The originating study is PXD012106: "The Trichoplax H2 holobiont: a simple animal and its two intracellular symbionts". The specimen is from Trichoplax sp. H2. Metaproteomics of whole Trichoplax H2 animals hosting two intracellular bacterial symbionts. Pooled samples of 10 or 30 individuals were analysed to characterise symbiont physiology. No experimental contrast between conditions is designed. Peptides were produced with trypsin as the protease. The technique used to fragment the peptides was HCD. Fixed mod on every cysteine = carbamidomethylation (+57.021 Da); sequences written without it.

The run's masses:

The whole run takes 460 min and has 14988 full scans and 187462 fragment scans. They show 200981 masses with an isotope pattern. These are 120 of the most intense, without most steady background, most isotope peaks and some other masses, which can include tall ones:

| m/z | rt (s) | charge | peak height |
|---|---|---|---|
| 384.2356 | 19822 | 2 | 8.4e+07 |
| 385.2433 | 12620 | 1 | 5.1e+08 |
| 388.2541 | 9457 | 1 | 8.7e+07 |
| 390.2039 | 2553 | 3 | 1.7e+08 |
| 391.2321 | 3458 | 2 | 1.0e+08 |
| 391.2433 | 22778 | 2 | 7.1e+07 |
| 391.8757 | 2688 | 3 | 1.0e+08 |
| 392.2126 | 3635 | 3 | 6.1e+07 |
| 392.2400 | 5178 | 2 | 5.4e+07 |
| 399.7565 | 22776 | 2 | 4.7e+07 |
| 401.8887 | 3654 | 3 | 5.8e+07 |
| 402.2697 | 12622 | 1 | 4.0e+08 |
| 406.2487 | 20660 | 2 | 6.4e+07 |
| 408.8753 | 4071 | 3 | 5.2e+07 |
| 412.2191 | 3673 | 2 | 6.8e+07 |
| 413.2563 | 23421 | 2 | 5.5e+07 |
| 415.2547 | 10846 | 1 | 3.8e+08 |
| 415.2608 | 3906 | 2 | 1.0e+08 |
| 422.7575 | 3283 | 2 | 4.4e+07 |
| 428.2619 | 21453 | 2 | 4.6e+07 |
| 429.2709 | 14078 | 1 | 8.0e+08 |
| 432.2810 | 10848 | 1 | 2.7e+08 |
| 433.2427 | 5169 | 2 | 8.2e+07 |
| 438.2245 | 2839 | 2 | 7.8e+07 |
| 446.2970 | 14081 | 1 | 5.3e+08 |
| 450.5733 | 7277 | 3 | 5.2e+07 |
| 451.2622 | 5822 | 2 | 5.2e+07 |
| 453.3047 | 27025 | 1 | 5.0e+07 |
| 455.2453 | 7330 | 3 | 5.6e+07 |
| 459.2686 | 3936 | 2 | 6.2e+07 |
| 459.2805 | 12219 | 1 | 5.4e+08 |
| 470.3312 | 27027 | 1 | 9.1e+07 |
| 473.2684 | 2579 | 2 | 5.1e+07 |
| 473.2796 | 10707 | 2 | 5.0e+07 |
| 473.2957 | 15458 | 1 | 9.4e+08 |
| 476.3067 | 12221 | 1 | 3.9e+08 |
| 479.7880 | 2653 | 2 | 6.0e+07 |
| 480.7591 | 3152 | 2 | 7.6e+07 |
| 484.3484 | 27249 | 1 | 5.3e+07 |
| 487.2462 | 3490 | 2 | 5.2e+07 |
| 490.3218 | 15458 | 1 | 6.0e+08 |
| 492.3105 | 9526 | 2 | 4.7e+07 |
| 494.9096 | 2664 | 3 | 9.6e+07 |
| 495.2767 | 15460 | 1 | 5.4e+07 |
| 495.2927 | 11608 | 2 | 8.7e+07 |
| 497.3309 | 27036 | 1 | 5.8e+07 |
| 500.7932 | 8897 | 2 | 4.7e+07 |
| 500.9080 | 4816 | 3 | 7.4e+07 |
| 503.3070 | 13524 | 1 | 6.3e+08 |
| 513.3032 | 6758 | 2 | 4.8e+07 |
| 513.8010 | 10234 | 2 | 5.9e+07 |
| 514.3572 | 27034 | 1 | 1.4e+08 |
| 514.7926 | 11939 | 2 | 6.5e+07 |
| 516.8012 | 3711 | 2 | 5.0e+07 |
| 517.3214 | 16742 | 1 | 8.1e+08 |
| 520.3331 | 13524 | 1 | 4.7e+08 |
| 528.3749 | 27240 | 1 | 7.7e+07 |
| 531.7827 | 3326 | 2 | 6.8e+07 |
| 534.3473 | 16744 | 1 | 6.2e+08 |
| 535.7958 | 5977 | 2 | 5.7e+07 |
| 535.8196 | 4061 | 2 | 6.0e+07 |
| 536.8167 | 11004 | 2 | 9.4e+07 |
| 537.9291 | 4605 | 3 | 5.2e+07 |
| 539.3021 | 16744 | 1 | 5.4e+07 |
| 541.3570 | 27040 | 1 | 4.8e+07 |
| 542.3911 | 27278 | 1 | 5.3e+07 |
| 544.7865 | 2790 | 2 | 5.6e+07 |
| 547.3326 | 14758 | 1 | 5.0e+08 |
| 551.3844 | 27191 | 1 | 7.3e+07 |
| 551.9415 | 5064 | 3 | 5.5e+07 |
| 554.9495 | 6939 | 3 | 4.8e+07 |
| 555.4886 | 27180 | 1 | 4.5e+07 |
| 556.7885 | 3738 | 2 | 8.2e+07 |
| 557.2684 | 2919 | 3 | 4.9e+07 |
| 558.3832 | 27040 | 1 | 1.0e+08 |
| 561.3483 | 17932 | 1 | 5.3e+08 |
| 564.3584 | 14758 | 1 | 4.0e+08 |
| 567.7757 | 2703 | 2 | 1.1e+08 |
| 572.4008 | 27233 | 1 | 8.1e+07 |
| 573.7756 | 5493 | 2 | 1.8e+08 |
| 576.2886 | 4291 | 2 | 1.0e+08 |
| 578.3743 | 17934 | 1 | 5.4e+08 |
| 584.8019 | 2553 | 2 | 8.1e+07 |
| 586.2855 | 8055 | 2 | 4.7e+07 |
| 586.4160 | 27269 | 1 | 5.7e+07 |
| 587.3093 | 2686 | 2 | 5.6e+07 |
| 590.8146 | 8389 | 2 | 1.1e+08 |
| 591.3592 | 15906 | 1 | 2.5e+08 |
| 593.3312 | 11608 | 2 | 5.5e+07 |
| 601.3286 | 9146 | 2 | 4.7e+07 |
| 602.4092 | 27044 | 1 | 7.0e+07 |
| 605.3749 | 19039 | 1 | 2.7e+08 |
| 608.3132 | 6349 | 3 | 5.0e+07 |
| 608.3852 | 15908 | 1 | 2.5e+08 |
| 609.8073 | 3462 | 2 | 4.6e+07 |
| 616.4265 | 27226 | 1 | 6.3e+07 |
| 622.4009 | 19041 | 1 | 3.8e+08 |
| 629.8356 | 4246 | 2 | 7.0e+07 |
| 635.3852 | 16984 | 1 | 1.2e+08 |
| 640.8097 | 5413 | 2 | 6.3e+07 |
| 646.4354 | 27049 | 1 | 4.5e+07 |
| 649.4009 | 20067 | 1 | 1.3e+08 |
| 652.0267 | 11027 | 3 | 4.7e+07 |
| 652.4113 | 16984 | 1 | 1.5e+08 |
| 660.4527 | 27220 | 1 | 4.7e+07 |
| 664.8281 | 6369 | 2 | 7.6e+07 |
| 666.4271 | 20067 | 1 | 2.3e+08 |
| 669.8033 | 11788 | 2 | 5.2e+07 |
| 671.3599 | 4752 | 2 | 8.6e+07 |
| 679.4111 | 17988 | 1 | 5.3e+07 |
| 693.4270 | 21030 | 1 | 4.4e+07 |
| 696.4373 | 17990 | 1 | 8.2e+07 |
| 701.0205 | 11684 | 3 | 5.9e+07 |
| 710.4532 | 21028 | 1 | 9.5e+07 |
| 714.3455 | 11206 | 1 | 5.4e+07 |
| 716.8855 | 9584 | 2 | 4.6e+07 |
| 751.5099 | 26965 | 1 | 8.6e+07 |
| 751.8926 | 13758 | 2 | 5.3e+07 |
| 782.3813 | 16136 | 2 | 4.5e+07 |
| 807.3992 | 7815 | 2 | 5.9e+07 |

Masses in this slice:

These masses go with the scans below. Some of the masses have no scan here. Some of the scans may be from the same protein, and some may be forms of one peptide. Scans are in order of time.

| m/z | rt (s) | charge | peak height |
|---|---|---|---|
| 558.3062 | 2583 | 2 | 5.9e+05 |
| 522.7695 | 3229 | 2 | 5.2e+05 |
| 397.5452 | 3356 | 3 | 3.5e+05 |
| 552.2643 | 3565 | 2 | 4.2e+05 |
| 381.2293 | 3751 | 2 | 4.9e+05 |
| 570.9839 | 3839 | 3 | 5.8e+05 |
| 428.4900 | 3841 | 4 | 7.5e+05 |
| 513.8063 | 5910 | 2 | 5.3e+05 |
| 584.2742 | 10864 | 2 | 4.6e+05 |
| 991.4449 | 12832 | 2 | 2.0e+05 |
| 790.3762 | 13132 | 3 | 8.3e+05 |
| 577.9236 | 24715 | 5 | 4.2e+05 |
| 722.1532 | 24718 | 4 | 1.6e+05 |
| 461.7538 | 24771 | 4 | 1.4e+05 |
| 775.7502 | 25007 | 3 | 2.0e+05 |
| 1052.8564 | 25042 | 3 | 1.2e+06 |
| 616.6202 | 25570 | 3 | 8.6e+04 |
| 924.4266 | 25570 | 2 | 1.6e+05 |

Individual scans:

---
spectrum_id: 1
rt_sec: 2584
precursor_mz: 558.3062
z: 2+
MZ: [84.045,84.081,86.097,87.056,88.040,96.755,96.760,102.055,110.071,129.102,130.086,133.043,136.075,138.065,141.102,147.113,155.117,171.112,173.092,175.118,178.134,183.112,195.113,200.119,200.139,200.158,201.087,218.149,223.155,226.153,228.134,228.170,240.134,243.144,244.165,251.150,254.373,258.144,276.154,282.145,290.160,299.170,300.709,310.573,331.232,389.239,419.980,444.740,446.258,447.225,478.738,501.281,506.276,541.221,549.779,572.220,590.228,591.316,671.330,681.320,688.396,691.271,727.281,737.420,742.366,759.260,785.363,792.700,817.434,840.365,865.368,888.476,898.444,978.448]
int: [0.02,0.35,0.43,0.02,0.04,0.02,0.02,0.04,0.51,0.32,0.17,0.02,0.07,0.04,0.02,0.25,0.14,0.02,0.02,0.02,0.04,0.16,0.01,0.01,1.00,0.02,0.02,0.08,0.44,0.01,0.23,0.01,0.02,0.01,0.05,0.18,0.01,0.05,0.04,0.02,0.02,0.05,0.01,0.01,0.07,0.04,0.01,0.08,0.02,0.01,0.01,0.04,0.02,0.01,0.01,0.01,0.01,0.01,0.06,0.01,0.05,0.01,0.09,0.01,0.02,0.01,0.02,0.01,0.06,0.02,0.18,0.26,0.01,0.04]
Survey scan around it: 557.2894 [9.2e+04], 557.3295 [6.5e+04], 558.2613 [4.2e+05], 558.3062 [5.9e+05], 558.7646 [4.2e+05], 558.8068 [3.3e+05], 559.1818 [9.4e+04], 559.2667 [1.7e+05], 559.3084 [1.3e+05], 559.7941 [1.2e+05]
Annotation: 147.113 is y1 +K | 218.149 is y2 +A | 331.232 is y3 +I | 446.258 is y4 +D | 688.396 is y6 +NK | 817.434 is y7 +E | 888.476 is y8 +A | 444.740 is y8²⁺ | 501.281 is y9²⁺ +I | 228.134 is b2 +NI | 299.170 is b3 +A | 129.102 is y1-H2O | 130.086 is y1-NH3 | 282.145 is b3-NH3 | 87.056 is a1 | 200.139 is a2 | 173.092 is int(AE-CO) | 201.087 is int(AE) | 243.144 is int(NK) | 84.045 is immonium E-H2O | 84.081 is immonium K-NH3 | 86.097 is immonium L/I | 88.040 is immonium D | 102.055 is immonium E
Candidate: NIAENKDIAK (99%)
Protein: AAA+ ATPase domain-containing protein (TRIADDRAFT_59929, B3S6U2, Trichoplax adhaerens)
Further peaks fit a co-eluting peptide: HIGGCSDIEK [z=2] - 251.150 is b2 | 276.154 is y2 | 389.239 is y3 | 727.281 is b7 | 840.365 is b8 | 865.368 is y8 | 978.448 is y9

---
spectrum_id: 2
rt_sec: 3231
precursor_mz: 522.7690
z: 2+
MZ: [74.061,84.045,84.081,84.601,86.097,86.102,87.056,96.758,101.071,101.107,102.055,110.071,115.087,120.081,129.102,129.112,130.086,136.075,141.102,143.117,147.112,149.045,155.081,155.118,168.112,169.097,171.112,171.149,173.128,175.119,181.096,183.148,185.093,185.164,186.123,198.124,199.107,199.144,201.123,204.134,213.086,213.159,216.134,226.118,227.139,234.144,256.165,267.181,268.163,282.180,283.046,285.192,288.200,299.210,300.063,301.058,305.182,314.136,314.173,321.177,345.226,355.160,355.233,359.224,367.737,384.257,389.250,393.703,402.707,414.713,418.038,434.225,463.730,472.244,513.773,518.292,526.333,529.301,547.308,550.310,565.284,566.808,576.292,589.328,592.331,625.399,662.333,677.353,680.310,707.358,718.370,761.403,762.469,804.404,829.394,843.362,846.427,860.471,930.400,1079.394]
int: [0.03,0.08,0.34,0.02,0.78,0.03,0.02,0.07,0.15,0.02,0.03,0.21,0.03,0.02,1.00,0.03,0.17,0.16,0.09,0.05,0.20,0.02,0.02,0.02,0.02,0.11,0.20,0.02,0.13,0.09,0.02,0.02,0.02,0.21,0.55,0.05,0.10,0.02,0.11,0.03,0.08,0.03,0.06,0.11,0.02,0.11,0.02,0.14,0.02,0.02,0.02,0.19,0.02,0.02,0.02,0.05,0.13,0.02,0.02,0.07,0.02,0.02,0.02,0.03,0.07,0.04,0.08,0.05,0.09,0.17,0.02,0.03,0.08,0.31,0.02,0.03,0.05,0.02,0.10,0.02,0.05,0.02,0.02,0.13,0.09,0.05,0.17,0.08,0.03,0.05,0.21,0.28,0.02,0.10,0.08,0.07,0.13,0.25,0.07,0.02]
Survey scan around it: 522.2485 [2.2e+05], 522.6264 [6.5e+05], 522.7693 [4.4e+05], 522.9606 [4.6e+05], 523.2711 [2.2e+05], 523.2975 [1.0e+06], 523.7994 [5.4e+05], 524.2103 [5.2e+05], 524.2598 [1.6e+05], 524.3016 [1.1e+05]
Annotation: 175.119 is y1 +R | 288.200 is y2 +L | 389.250 is y3 +T | 518.292 is y4 +E | 589.328 is y5 +A | 718.370 is y6 +E | 846.427 is y7 +Q | 472.244 is y8²⁺ +P | 199.107 is b2 +TP | 829.394 is y7-NH3 | 414.713 is y7-H2O²⁺ | 463.730 is y8-NH3²⁺ | 181.096 is b2-H2O | 74.061 is a1 | 171.112 is a2 | 355.160 is int(PQE) | 84.045 is immonium E-H2O | 86.097 is immonium L/I | 101.071 is immonium Q | 102.055 is immonium E | 129.112 is immonium R
Candidate: TPQEAETLR (99%)
Protein: AAA+ ATPase domain-containing protein (TRIADDRAFT_59929, B3S6U2, Trichoplax adhaerens)
Further peaks fit a co-eluting peptide: GKVVDIETGK [z=2] - 147.112 is y1 | 186.123 is b2 | 204.134 is y2 | 285.192 is b3 | 305.182 is y3 | 384.257 is b4 | 434.225 is y4 | 547.308 is y5 | 662.333 is y6 | 761.403 is y7 | 860.471 is y8

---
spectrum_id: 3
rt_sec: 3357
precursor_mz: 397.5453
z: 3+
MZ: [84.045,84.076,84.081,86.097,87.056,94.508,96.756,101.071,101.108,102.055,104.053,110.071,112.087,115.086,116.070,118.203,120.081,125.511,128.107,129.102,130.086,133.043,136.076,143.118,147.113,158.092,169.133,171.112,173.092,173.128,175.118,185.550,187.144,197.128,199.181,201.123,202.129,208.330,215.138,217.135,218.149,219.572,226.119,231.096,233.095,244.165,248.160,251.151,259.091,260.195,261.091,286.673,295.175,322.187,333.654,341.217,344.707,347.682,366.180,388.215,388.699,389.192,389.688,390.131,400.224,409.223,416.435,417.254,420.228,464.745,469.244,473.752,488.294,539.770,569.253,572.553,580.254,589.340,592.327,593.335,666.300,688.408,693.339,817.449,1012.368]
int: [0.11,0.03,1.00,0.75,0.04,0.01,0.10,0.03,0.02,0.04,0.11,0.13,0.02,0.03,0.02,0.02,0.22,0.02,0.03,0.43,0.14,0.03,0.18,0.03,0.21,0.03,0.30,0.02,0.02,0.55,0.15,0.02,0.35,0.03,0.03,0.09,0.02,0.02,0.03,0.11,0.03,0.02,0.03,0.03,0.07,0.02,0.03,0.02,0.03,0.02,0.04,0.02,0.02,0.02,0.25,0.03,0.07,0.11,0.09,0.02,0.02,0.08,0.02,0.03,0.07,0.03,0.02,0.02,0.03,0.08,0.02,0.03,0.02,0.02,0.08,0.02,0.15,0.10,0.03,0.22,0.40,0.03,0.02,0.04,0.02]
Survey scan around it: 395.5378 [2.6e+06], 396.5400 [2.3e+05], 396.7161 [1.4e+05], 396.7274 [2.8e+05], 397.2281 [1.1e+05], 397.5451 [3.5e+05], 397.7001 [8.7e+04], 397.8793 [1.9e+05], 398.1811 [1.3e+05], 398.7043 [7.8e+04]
Annotation: 175.118 is y1 +R | 417.254 is y3 +NK | 488.294 is y4 +A | 589.340 is y5 +T | 295.175 is y5²⁺ | 688.408 is y6 +V | 344.707 is y6²⁺ | 817.449 is y7 +E | 409.223 is y7²⁺ | 473.752 is y8²⁺ +E | 158.092 is y1-NH3 | 400.224 is y3-NH3 | 464.745 is y8-H2O²⁺ | 217.135 is a2 | 390.131 is int(MEE) | 84.045 is immonium E-H2O | 84.081 is immonium K-NH3 | 86.097 is immonium L/I | 87.056 is immonium N | 101.108 is immonium K | 102.055 is immonium E | 104.053 is immonium M | 112.087 is immonium R-NH3
Candidate: LMEEVTANKR (99%)
Protein: AAA+ ATPase domain-containing protein (TRIADDRAFT_59929, B3S6U2, Trichoplax adhaerens)

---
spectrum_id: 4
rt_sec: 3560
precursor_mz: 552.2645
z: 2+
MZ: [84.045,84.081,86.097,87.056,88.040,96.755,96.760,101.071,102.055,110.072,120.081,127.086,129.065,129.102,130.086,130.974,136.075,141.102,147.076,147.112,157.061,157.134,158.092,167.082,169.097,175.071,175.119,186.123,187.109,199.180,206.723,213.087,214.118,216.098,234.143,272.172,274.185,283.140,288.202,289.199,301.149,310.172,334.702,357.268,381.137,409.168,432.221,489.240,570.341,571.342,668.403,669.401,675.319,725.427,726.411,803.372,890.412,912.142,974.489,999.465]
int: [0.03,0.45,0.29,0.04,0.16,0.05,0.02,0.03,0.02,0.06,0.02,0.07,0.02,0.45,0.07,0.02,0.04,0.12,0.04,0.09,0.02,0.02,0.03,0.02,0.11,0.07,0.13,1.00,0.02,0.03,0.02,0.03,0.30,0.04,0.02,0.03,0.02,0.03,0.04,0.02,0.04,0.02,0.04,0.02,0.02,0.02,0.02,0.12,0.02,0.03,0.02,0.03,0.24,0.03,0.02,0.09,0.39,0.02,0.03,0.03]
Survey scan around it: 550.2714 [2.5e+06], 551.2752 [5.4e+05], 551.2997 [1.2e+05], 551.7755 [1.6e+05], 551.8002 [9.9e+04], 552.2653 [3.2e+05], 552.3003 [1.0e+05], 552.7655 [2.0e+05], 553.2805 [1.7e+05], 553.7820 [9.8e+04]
Annotation: 175.119 is y1 +R | 432.221 is y3 +QE | 489.240 is y4 +G | 675.319 is y5 +W | 803.372 is y6 +Q | 890.412 is y7 +S | 214.118 is b2 +NV | 301.149 is b3 +S | 158.092 is y1-NH3 | 283.140 is b3-H2O | 87.056 is a1 | 186.123 is a2 | 169.097 is int(VS-H2O) | 187.109 is int(VS) | 216.098 is int(SQ) | 84.045 is immonium E-H2O | 101.071 is immonium Q | 102.055 is immonium E
Candidate: NVSQWGQER (99%)
Protein: AAA+ ATPase domain-containing protein (TRIADDRAFT_59929, B3S6U2, Trichoplax adhaerens)

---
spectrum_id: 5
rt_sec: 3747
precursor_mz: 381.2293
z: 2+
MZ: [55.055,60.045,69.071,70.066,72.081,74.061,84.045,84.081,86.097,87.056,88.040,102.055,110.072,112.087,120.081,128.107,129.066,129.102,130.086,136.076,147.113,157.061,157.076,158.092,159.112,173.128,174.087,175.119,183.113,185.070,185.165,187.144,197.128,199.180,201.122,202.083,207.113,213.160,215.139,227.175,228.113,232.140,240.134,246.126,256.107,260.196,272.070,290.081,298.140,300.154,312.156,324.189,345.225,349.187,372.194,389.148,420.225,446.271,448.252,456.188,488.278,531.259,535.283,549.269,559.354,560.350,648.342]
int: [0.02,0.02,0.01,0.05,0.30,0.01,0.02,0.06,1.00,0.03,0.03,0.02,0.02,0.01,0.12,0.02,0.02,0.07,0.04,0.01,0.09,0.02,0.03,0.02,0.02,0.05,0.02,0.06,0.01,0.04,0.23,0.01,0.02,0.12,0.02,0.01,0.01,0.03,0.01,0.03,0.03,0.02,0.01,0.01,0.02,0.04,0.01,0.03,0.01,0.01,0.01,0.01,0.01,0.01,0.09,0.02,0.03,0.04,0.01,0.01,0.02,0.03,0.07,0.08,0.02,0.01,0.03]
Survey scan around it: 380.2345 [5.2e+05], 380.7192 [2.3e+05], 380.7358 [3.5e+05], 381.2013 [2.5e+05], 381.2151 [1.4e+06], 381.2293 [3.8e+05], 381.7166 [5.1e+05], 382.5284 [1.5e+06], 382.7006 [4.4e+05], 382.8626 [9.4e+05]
Annotation: 175.119 is y1 +R | 349.187 is y3 +SS | 448.252 is y4 +V | 535.283 is y5 +S | 227.175 is b2 +IL | 158.092 is y1-NH3 | 199.180 is a2 | 173.128 is int(LS-CO) | 183.113 is int(LS-H2O) | 201.122 is int(LS) | 60.045 is immonium S | 72.081 is immonium V | 86.097 is immonium L/I | 112.087 is immonium R-NH3
Candidate: ILSVSSR (25%) / none of these (75%)
Protein: AAA+ ATPase domain-containing protein (TRIADDRAFT_59929, B3S6U2, Trichoplax adhaerens), if the peptide is right

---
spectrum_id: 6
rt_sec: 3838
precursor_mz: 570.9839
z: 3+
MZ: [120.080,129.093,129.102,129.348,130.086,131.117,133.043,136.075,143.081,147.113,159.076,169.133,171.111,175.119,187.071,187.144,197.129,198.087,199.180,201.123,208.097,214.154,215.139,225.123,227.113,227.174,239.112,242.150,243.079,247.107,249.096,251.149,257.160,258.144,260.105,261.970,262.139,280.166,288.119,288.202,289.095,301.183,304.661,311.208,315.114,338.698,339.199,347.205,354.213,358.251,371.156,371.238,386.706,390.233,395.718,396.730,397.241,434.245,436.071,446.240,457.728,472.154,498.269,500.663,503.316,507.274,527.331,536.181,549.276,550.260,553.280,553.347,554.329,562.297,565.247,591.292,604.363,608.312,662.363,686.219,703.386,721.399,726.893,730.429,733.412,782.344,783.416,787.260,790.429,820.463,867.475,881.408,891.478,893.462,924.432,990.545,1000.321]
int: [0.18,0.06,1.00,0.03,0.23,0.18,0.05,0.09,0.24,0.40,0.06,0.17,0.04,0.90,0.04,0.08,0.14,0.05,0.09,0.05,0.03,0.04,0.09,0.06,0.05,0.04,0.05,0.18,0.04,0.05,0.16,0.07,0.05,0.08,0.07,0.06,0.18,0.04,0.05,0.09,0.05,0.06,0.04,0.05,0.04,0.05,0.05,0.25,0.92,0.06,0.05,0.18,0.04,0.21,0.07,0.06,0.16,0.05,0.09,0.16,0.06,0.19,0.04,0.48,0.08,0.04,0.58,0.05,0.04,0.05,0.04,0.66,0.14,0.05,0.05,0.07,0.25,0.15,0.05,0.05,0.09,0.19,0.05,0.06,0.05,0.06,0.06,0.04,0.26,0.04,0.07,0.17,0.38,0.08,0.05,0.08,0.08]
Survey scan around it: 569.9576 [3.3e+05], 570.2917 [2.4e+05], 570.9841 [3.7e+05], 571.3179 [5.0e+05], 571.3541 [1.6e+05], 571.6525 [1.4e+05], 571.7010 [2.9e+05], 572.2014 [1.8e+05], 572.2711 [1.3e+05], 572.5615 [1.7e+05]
Annotation: 147.113 is y1 +K | 262.139 is y2 +D | 390.233 is y3 +K | 503.316 is y4 +I | 604.363 is y5 +T | 733.412 is y6 +E | 790.429 is y7 +G | 395.718 is y7²⁺ | 891.478 is y8 +T | 446.240 is y8²⁺ | 990.545 is y9 +V | 242.150 is b2 +LQ | 507.274 is b4 +QH | 608.312 is b5 +T | 304.661 is b5²⁺ | 721.399 is b6 +L | 820.463 is b7 +V | 129.102 is y1-H2O | 130.086 is y1-NH3 | 662.363 is y12-H2O²⁺ | 726.893 is y13-NH3²⁺ | 225.123 is b2-NH3 | 591.292 is b5-NH3 | 703.386 is b6-H2O | 214.154 is a2 | 258.144 is int(VTG) | 288.119 is int(TGE)
Candidate: LQQHTLVTGETIKDK (99%)
Protein: AAA+ ATPase domain-containing protein (TRIADDRAFT_59929, B3S6U2, Trichoplax adhaerens)

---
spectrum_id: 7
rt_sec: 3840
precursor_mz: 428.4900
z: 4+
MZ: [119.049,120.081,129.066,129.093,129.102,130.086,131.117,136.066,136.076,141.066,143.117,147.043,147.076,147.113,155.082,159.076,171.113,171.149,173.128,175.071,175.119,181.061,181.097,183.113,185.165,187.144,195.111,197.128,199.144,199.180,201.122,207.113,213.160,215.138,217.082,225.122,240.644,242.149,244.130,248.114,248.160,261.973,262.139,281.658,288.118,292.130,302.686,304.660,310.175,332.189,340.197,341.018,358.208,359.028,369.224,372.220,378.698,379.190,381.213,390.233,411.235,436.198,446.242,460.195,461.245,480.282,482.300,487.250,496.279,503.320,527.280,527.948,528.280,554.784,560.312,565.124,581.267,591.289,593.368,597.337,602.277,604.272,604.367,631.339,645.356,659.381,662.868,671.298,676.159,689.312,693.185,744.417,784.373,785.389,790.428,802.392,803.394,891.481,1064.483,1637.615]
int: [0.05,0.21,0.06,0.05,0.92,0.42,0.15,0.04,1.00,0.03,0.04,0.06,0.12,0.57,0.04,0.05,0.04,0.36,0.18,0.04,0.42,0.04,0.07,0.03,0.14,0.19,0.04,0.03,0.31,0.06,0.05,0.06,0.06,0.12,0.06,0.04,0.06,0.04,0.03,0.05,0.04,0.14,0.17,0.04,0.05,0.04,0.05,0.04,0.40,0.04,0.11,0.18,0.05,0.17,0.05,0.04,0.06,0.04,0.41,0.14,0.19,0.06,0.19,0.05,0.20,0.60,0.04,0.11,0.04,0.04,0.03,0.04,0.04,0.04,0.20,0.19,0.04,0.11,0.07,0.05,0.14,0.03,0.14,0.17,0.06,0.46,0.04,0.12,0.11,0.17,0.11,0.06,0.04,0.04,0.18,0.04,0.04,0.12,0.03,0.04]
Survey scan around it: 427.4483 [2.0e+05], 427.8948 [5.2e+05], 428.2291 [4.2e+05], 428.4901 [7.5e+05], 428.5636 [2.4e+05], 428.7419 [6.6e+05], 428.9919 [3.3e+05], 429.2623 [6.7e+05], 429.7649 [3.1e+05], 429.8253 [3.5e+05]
The same neutral mass as scan 6, at another charge and at about the same time. Recurring here: that scan's y1, y2, y3, y4, y5, y7, y8 and y8²⁺.
Annotation: 147.113 is y1 +K | 262.139 is y2 +D | 390.233 is y3 +K | 503.320 is y4 +I | 604.367 is y5 +T | 302.686 is y5²⁺ | 790.428 is y7 +GE | 891.481 is y8 +T | 446.242 is y8²⁺ | 242.149 is b2 +LQ | 304.660 is b5²⁺ +QHT | 129.102 is y1-H2O | 130.086 is y1-NH3 | 244.130 is y2-H2O | 372.220 is y3-H2O | 358.208 is y6-H2O²⁺ | 225.122 is b2-NH3 | 591.289 is b5-NH3
Candidate: LQQHTLVTGETIKDK (99%)
Protein: AAA+ ATPase domain-containing protein (TRIADDRAFT_59929, B3S6U2, Trichoplax adhaerens)
Further peaks fit a co-eluting peptide: KAASEDSLVAYK [z=3] - 310.175 is y2 | 381.213 is y3 | 480.282 is y4 | 487.250 is b5 | 593.368 is y5 | 602.277 is b6 | 689.312 is b7 | 802.392 is b8

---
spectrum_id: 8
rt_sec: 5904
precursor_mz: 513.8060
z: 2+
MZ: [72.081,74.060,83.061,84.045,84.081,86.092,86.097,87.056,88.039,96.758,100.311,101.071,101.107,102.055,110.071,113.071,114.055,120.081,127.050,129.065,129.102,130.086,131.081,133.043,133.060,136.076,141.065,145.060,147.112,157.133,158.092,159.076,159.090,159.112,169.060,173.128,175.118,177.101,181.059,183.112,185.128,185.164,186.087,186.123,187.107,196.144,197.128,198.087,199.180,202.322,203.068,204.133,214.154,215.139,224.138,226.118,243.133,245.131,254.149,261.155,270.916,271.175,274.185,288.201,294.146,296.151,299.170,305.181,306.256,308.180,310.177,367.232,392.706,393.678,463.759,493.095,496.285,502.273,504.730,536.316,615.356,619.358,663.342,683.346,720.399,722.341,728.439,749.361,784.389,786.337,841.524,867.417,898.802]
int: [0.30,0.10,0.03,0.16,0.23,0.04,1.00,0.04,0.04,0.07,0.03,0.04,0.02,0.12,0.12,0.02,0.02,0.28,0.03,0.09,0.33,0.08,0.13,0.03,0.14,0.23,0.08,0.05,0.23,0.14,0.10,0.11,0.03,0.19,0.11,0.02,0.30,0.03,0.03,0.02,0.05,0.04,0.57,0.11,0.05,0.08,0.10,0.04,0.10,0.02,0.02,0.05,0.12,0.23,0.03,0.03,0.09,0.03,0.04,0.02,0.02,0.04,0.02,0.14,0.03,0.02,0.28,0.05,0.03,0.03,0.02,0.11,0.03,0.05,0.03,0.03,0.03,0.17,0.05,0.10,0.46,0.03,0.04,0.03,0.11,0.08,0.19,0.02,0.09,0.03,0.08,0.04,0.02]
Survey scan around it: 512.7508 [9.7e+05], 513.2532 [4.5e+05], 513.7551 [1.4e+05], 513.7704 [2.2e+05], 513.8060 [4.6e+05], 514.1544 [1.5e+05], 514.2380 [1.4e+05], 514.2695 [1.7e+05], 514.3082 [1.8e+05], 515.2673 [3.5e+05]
Annotation: 175.118 is y1 +R | 502.273 is y4 +QQA | 615.356 is y5 +I | 308.180 is y5²⁺ | 728.439 is y6 +I | 841.524 is y7 +L | 186.087 is b2 +AN | 299.170 is b3 +L | 169.060 is b2-NH3 | 158.092 is a2 | 271.175 is a3 | 84.045 is immonium Q-NH3 | 86.097 is immonium L/I | 87.056 is immonium N | 101.071 is immonium Q
Candidate: ANLIIQQAR (99%)
Protein: AAA+ ATPase domain-containing protein (TRIADDRAFT_59929, B3S6U2, Trichoplax adhaerens)

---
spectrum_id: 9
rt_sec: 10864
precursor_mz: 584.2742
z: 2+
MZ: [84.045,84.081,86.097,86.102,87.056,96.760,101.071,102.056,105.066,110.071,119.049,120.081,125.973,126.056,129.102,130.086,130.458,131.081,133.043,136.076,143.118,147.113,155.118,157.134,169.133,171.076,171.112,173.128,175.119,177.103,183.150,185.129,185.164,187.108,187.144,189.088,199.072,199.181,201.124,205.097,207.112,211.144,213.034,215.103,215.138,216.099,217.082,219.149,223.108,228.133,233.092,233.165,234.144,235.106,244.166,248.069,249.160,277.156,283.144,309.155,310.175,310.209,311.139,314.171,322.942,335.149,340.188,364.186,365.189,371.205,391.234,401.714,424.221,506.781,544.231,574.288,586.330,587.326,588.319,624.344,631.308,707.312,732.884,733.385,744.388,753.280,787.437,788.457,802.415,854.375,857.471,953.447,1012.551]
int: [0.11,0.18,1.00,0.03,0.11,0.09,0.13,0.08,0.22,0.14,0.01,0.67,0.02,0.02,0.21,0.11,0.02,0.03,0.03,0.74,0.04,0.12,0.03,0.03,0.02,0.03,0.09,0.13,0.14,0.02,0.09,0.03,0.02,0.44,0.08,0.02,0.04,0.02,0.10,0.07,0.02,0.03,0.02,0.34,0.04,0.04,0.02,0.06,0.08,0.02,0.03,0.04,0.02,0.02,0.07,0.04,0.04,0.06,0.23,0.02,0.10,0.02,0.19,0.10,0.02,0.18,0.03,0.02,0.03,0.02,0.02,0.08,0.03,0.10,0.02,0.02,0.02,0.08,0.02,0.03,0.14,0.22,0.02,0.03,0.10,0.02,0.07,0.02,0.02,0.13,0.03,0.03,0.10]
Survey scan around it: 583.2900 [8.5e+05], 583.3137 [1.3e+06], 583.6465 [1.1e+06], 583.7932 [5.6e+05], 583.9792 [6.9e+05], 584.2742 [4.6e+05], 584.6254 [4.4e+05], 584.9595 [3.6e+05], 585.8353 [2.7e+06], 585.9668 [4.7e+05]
Annotation: 175.119 is y1 +R | 335.149 is y2 +C | 707.312 is y6 | 854.375 is y7 +F | 953.447 is y8 +V | 215.103 is b2 +DV | 314.171 is b3 +V | 187.108 is a2 | 86.097 is immonium L/I | 120.081 is immonium F | 133.043 is immonium C(cam)
Candidate: DVVFGSIDCR (90%)
Protein: AAA+ ATPase domain-containing protein (TRIADDRAFT_59929, B3S6U2, Trichoplax adhaerens)

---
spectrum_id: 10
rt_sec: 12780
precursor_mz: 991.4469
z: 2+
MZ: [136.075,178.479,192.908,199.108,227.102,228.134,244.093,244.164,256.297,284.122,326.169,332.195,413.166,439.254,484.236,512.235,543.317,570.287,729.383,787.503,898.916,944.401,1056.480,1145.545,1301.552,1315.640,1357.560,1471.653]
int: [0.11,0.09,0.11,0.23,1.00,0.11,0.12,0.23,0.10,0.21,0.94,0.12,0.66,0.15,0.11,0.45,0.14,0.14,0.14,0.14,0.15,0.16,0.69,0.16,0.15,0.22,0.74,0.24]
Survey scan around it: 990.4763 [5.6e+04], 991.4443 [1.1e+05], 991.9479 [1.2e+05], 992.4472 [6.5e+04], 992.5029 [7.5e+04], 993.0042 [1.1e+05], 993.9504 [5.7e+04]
Annotation: 244.164 is y2 +PK | 543.317 is y5 +LDA | 729.383 is y7 +AD | 1056.480 is y10 +PDD | 1357.560 is y13 +GDE | 284.122 is b3 +DAP | 413.166 is b4 +E | 512.235 is b5 +V | 484.236 is a5 | 199.108 is int(PE-CO) | 227.102 is int(PE) | 326.169 is int(PEV) | 439.254 is int(PEVL)
Candidate: DAPEVLGDEPDDADLDAPK (90%)
Protein: AAA+ ATPase domain-containing protein (TRIADDRAFT_59929, B3S6U2, Trichoplax adhaerens)

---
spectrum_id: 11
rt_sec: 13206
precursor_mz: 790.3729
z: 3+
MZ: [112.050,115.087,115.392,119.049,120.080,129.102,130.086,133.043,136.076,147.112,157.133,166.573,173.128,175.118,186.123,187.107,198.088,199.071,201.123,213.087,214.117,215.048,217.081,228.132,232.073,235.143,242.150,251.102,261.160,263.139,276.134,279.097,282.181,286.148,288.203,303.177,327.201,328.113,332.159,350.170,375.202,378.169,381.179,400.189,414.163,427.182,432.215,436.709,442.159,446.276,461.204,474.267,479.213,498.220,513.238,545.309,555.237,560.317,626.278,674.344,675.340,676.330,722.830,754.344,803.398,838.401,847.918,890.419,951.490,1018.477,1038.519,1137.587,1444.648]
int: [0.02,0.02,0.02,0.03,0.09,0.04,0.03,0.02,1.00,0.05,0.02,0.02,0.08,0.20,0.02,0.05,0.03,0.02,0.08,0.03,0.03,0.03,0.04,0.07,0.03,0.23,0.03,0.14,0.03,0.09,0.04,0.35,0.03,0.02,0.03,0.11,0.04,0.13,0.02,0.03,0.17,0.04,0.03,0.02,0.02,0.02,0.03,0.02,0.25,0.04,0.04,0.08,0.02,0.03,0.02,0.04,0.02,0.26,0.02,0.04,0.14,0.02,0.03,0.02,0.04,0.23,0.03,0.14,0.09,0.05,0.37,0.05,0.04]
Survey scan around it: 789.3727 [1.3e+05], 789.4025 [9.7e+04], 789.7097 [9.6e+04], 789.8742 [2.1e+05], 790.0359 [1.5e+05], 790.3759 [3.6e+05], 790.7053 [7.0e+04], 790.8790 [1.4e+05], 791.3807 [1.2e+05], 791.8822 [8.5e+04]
Annotation: 175.118 is y1 +R | 303.177 is y2 +Q | 560.317 is y4 +EK | 675.340 is y5 +D | 279.097 is b2 +YD | 286.148 is y2-NH3 | 251.102 is a2 | 136.076 is immonium Y
Candidate: YDSAMQDLQKAQSDLDEKQR (60%) / none of these (40%)
Protein: AAA+ ATPase domain-containing protein (TRIADDRAFT_59929, B3S6U2, Trichoplax adhaerens), if the peptide is right
Further peaks fit a co-eluting peptide: YDYVSLYDGNTLR [z=2] - 288.203 is y2 | 442.159 is b3 | 838.401 is y7 | 951.490 is y8 | 1038.519 is y9 | 1137.587 is y10

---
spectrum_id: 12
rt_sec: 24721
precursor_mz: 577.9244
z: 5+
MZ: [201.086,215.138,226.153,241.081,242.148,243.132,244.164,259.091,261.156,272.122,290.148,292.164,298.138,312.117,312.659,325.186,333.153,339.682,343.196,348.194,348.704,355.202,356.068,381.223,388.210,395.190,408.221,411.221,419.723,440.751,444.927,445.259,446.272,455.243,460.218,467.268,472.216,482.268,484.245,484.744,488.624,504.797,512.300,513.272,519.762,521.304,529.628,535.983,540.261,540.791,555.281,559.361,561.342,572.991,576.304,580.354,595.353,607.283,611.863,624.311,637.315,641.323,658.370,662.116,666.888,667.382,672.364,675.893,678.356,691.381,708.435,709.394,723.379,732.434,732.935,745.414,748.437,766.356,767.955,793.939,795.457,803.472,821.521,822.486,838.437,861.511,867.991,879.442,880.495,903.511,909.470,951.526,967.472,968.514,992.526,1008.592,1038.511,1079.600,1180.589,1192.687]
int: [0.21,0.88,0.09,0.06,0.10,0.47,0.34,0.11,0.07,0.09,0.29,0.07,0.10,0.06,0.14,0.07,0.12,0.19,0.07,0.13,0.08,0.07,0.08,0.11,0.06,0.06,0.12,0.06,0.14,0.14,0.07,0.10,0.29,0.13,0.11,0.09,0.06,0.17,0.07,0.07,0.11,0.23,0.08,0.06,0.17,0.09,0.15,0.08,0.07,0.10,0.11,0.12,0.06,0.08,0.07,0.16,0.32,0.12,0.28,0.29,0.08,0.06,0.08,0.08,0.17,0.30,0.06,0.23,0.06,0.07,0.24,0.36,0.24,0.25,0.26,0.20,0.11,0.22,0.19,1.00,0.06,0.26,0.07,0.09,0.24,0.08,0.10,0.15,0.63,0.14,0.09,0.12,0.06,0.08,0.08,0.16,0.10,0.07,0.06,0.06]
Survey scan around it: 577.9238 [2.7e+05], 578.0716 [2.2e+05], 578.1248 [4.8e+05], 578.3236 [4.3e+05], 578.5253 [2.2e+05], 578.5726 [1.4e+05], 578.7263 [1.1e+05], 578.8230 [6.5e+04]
Annotation: 446.272 is y4 | 559.361 is y5 +I | 880.495 is y8 +PSH | 440.751 is y8²⁺ | 1008.592 is y9 +K | 504.797 is y9²⁺ | 561.342 is y10²⁺ +I | 611.863 is y11²⁺ +T | 675.893 is y12²⁺ +Q | 732.434 is y13²⁺ +L | 488.624 is y13³⁺ | 767.955 is y14²⁺ +A | 512.300 is y14³⁺ | 803.472 is y15²⁺ +A | 535.983 is y15³⁺ | 867.991 is y16²⁺ +E | 903.511 is y17²⁺ +A | 243.132 is b2 +LE | 709.394 is b7 | 355.202 is b7²⁺ | 822.486 is b8 +L | 951.526 is b9 +E | 540.791 is b10²⁺ +E | 576.304 is b11²⁺ +A | 666.888 is y12-H2O²⁺ | 667.382 is y12-NH3²⁺ | 691.381 is b7-H2O | 215.138 is a2 | 272.122 is int(EAA) | 325.186 is int(LQT-H2O) | 343.196 is int(LQT) | 411.221 is int(PALE) | 540.261 is int(PALEE) | 732.935 is y13²⁺ 13C
Candidate: LEAARPALEEAEAALQTIKPSHIATVR (99%)
Protein: AAA+ ATPase domain-containing protein (TRIADDRAFT_59929, B3S6U2, Trichoplax adhaerens)

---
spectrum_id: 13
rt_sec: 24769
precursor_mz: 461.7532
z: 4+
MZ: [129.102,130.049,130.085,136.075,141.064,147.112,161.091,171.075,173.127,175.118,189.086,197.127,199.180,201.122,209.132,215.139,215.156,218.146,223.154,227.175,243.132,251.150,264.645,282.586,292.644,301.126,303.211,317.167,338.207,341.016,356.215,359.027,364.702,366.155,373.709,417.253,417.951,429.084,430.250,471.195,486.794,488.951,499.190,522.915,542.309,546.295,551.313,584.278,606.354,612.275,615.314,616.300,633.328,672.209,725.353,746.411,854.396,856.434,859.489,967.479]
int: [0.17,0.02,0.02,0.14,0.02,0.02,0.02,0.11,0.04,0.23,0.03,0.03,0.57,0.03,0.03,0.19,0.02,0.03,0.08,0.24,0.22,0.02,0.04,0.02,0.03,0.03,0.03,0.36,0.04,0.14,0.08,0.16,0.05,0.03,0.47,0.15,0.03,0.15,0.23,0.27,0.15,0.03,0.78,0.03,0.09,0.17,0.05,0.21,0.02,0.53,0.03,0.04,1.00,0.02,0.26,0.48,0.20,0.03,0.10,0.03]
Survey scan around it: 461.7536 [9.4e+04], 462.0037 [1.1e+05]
Annotation: 175.118 is y1 +R | 303.211 is y2 +K | 417.253 is y3 +N | 209.132 is y3²⁺ | 546.295 is y4 +E | 633.328 is y5 +S | 317.167 is y5²⁺ | 746.411 is y6 +L | 373.709 is y6²⁺ | 859.489 is y7 +L | 430.250 is y7²⁺ | 486.794 is y8²⁺ +L | 551.313 is y9²⁺ +E | 488.951 is y12³⁺ +HIL | 264.645 is y4-H2O²⁺ | 615.314 is y5-H2O | 616.300 is y5-NH3 | 364.702 is y6-H2O²⁺ | 542.309 is y9-H2O²⁺ | 499.190 is b4-H2O | 612.275 is b5-H2O | 725.353 is b6-H2O | 854.396 is b7-H2O | 967.479 is b8-H2O | 189.086 is a2 | 173.127 is int(LS-CO) | 199.180 is int(IL-CO) | 201.122 is int(LS) | 215.139 is int(LE-CO) | 223.154 is int(HI-CO) | 227.175 is int(IL) | 243.132 is int(LE) | 251.150 is int(HI) | 301.126 is int(YH) | 338.207 is int(ILE-H2O) | 356.215 is int(ILE) | 136.075 is immonium Y
Candidate: ESYHILELLLSENKR (99%)
Protein: AAA+ ATPase domain-containing protein (TRIADDRAFT_59929, B3S6U2, Trichoplax adhaerens)

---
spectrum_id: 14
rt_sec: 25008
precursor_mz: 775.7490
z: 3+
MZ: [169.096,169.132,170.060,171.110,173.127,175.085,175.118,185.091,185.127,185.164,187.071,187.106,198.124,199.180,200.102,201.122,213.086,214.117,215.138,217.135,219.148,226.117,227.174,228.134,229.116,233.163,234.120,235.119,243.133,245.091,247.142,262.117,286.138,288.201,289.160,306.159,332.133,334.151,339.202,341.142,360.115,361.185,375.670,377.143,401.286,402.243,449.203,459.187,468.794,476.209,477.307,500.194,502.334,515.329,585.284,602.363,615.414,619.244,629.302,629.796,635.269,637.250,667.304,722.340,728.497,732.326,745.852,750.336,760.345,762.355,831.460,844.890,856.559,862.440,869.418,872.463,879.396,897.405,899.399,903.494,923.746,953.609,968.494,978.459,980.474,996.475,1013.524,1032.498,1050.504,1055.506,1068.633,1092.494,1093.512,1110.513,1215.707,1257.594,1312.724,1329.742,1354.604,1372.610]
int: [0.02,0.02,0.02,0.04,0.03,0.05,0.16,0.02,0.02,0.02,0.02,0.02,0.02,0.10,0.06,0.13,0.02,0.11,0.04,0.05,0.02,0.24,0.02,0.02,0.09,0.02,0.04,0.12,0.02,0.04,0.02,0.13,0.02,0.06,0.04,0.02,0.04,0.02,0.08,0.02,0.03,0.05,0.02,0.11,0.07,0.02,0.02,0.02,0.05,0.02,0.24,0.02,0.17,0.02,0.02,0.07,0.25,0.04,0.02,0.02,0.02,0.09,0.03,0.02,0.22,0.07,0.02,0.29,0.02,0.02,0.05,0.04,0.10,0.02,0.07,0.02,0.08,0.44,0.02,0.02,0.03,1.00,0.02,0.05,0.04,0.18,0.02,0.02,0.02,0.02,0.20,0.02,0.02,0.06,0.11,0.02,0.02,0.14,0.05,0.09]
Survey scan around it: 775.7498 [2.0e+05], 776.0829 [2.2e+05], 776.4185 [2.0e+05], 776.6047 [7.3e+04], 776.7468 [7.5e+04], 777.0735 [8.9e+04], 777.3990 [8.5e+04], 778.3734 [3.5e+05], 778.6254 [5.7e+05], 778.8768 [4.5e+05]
Annotation: 175.118 is y1 +R | 288.201 is y2 +I | 401.286 is y3 +L | 502.334 is y4 +T | 615.414 is y5 +L | 728.497 is y6 +I | 856.559 is y7 +Q | 953.609 is y8 +P | 477.307 is y8²⁺ | 1068.633 is y9 +D | 1215.707 is y10 +F | 1329.742 is y11 +N | 235.119 is b2 +HP | 637.250 is b6 | 750.336 is b7 +L | 375.670 is b7²⁺ | 897.405 is b8 +F | 449.203 is b8²⁺ | 996.475 is b9 +V | 1110.513 is b10 +N | 1257.594 is b11 +F | 629.302 is b11²⁺ | 1372.610 is b12 +D | 468.794 is y8-NH3²⁺ | 1312.724 is y11-NH3 | 332.133 is b3-H2O | 619.244 is b6-H2O | 732.326 is b7-H2O | 879.396 is b8-H2O | 978.459 is b9-H2O | 1092.494 is b10-H2O | 1354.604 is b12-H2O | 722.340 is a7 | 185.091 is int(PD-CO) | 187.071 is int(GE) | 198.124 is int(PQ-CO) | 199.180 is int(IL-CO) | 213.086 is int(PD) | 214.117 is int(VN) | 215.138 is int(LT) | 219.148 is int(FV-CO) | 226.117 is int(PQ) | 227.174 is int(IL) | 243.133 is int(EL) | 247.142 is int(FV) | 262.117 is int(NF) | 339.202 is int(PQI) | 341.142 is int(DPQ) | 361.185 is int(FVN) | 377.143 is int(NFD) | 476.209 is int(VNFD) | 500.194 is int(PDTGE)
Candidate: HPDTGELFVNFDPQILTLIR (99%)
Protein: AAA+ ATPase domain-containing protein (TRIADDRAFT_59929, B3S6U2, Trichoplax adhaerens)

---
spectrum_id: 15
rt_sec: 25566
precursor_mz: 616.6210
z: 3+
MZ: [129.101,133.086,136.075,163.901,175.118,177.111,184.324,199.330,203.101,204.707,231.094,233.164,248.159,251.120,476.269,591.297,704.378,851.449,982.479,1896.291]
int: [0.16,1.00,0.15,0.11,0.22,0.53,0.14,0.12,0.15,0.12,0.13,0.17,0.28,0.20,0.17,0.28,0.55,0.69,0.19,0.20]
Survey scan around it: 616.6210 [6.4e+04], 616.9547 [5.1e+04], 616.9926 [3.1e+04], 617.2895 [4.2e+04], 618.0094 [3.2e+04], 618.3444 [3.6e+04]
Annotation: 248.159 is y2 +TK | 476.269 is y4 +DL | 591.297 is y5 +D | 704.378 is y6 +I | 851.449 is y7 +F | 982.479 is y8 +M | 231.094 is b2 +TE | 129.101 is y1-H2O | 203.101 is a2
Candidate: TEMEDIFMFIDDLTK (99%)
Protein: AAA+ ATPase domain-containing protein (TRIADDRAFT_59929, B3S6U2, Trichoplax adhaerens)

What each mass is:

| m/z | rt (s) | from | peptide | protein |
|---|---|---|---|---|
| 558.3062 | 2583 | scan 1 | NIAENKDIAK | AAA+ ATPase domain-containing protein (B3S6U2) |
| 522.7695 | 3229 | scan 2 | TPQEAETLR | AAA+ ATPase domain-containing protein (B3S6U2) |
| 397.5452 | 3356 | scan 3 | LMEEVTANKR | AAA+ ATPase domain-containing protein (B3S6U2) |
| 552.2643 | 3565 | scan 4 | NVSQWGQER | AAA+ ATPase domain-containing protein (B3S6U2) |
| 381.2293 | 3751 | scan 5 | ILSVSSR (only a guess) | AAA+ ATPase domain-containing protein (B3S6U2), if the peptide is right |
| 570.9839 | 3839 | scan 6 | LQQHTLVTGETIKDK | AAA+ ATPase domain-containing protein (B3S6U2) |
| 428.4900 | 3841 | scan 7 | LQQHTLVTGETIKDK | AAA+ ATPase domain-containing protein (B3S6U2) |
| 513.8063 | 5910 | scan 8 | ANLIIQQAR | AAA+ ATPase domain-containing protein (B3S6U2) |
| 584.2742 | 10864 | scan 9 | DVVFGSIDCR | AAA+ ATPase domain-containing protein (B3S6U2) |
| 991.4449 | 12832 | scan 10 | DAPEVLGDEPDDADLDAPK | AAA+ ATPase domain-containing protein (B3S6U2) |
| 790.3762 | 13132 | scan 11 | YDSAMQDLQKAQSDLDEKQR (uncertain) | AAA+ ATPase domain-containing protein (B3S6U2), if the peptide is right |
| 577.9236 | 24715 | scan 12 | LEAARPALEEAEAALQTIKPSHIATVR | AAA+ ATPase domain-containing protein (B3S6U2) |
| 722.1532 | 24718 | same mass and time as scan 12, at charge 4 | LEAARPALEEAEAALQTIKPSHIATVR | AAA+ ATPase domain-containing protein (B3S6U2) |
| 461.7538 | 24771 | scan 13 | ESYHILELLLSENKR | AAA+ ATPase domain-containing protein (B3S6U2) |
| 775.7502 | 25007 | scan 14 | HPDTGELFVNFDPQILTLIR | AAA+ ATPase domain-containing protein (B3S6U2) |
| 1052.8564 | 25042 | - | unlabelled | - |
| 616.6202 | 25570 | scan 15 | TEMEDIFMFIDDLTK | AAA+ ATPase domain-containing protein (B3S6U2) |
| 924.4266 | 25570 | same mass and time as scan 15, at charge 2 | TEMEDIFMFIDDLTK | AAA+ ATPase domain-containing protein (B3S6U2) |

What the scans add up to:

- Scans 1, 2, 3, 4, 6, 7, 8, 9, 10, 12, 13, 14 and 15: 12 peptides of AAA+ ATPase domain-containing protein (TRIADDRAFT_59929, B3S6U2, Trichoplax adhaerens). These scans cover residues 40-54, 186-195, 734-753, 781-795, 1094-1102, 1174-1183, 1292-1306, 2482-2490, 2935-2953, 3342-3368, 3487-3495 and 3805-3814 of its 4684 residues. Scans 5 and 11 may belong here too.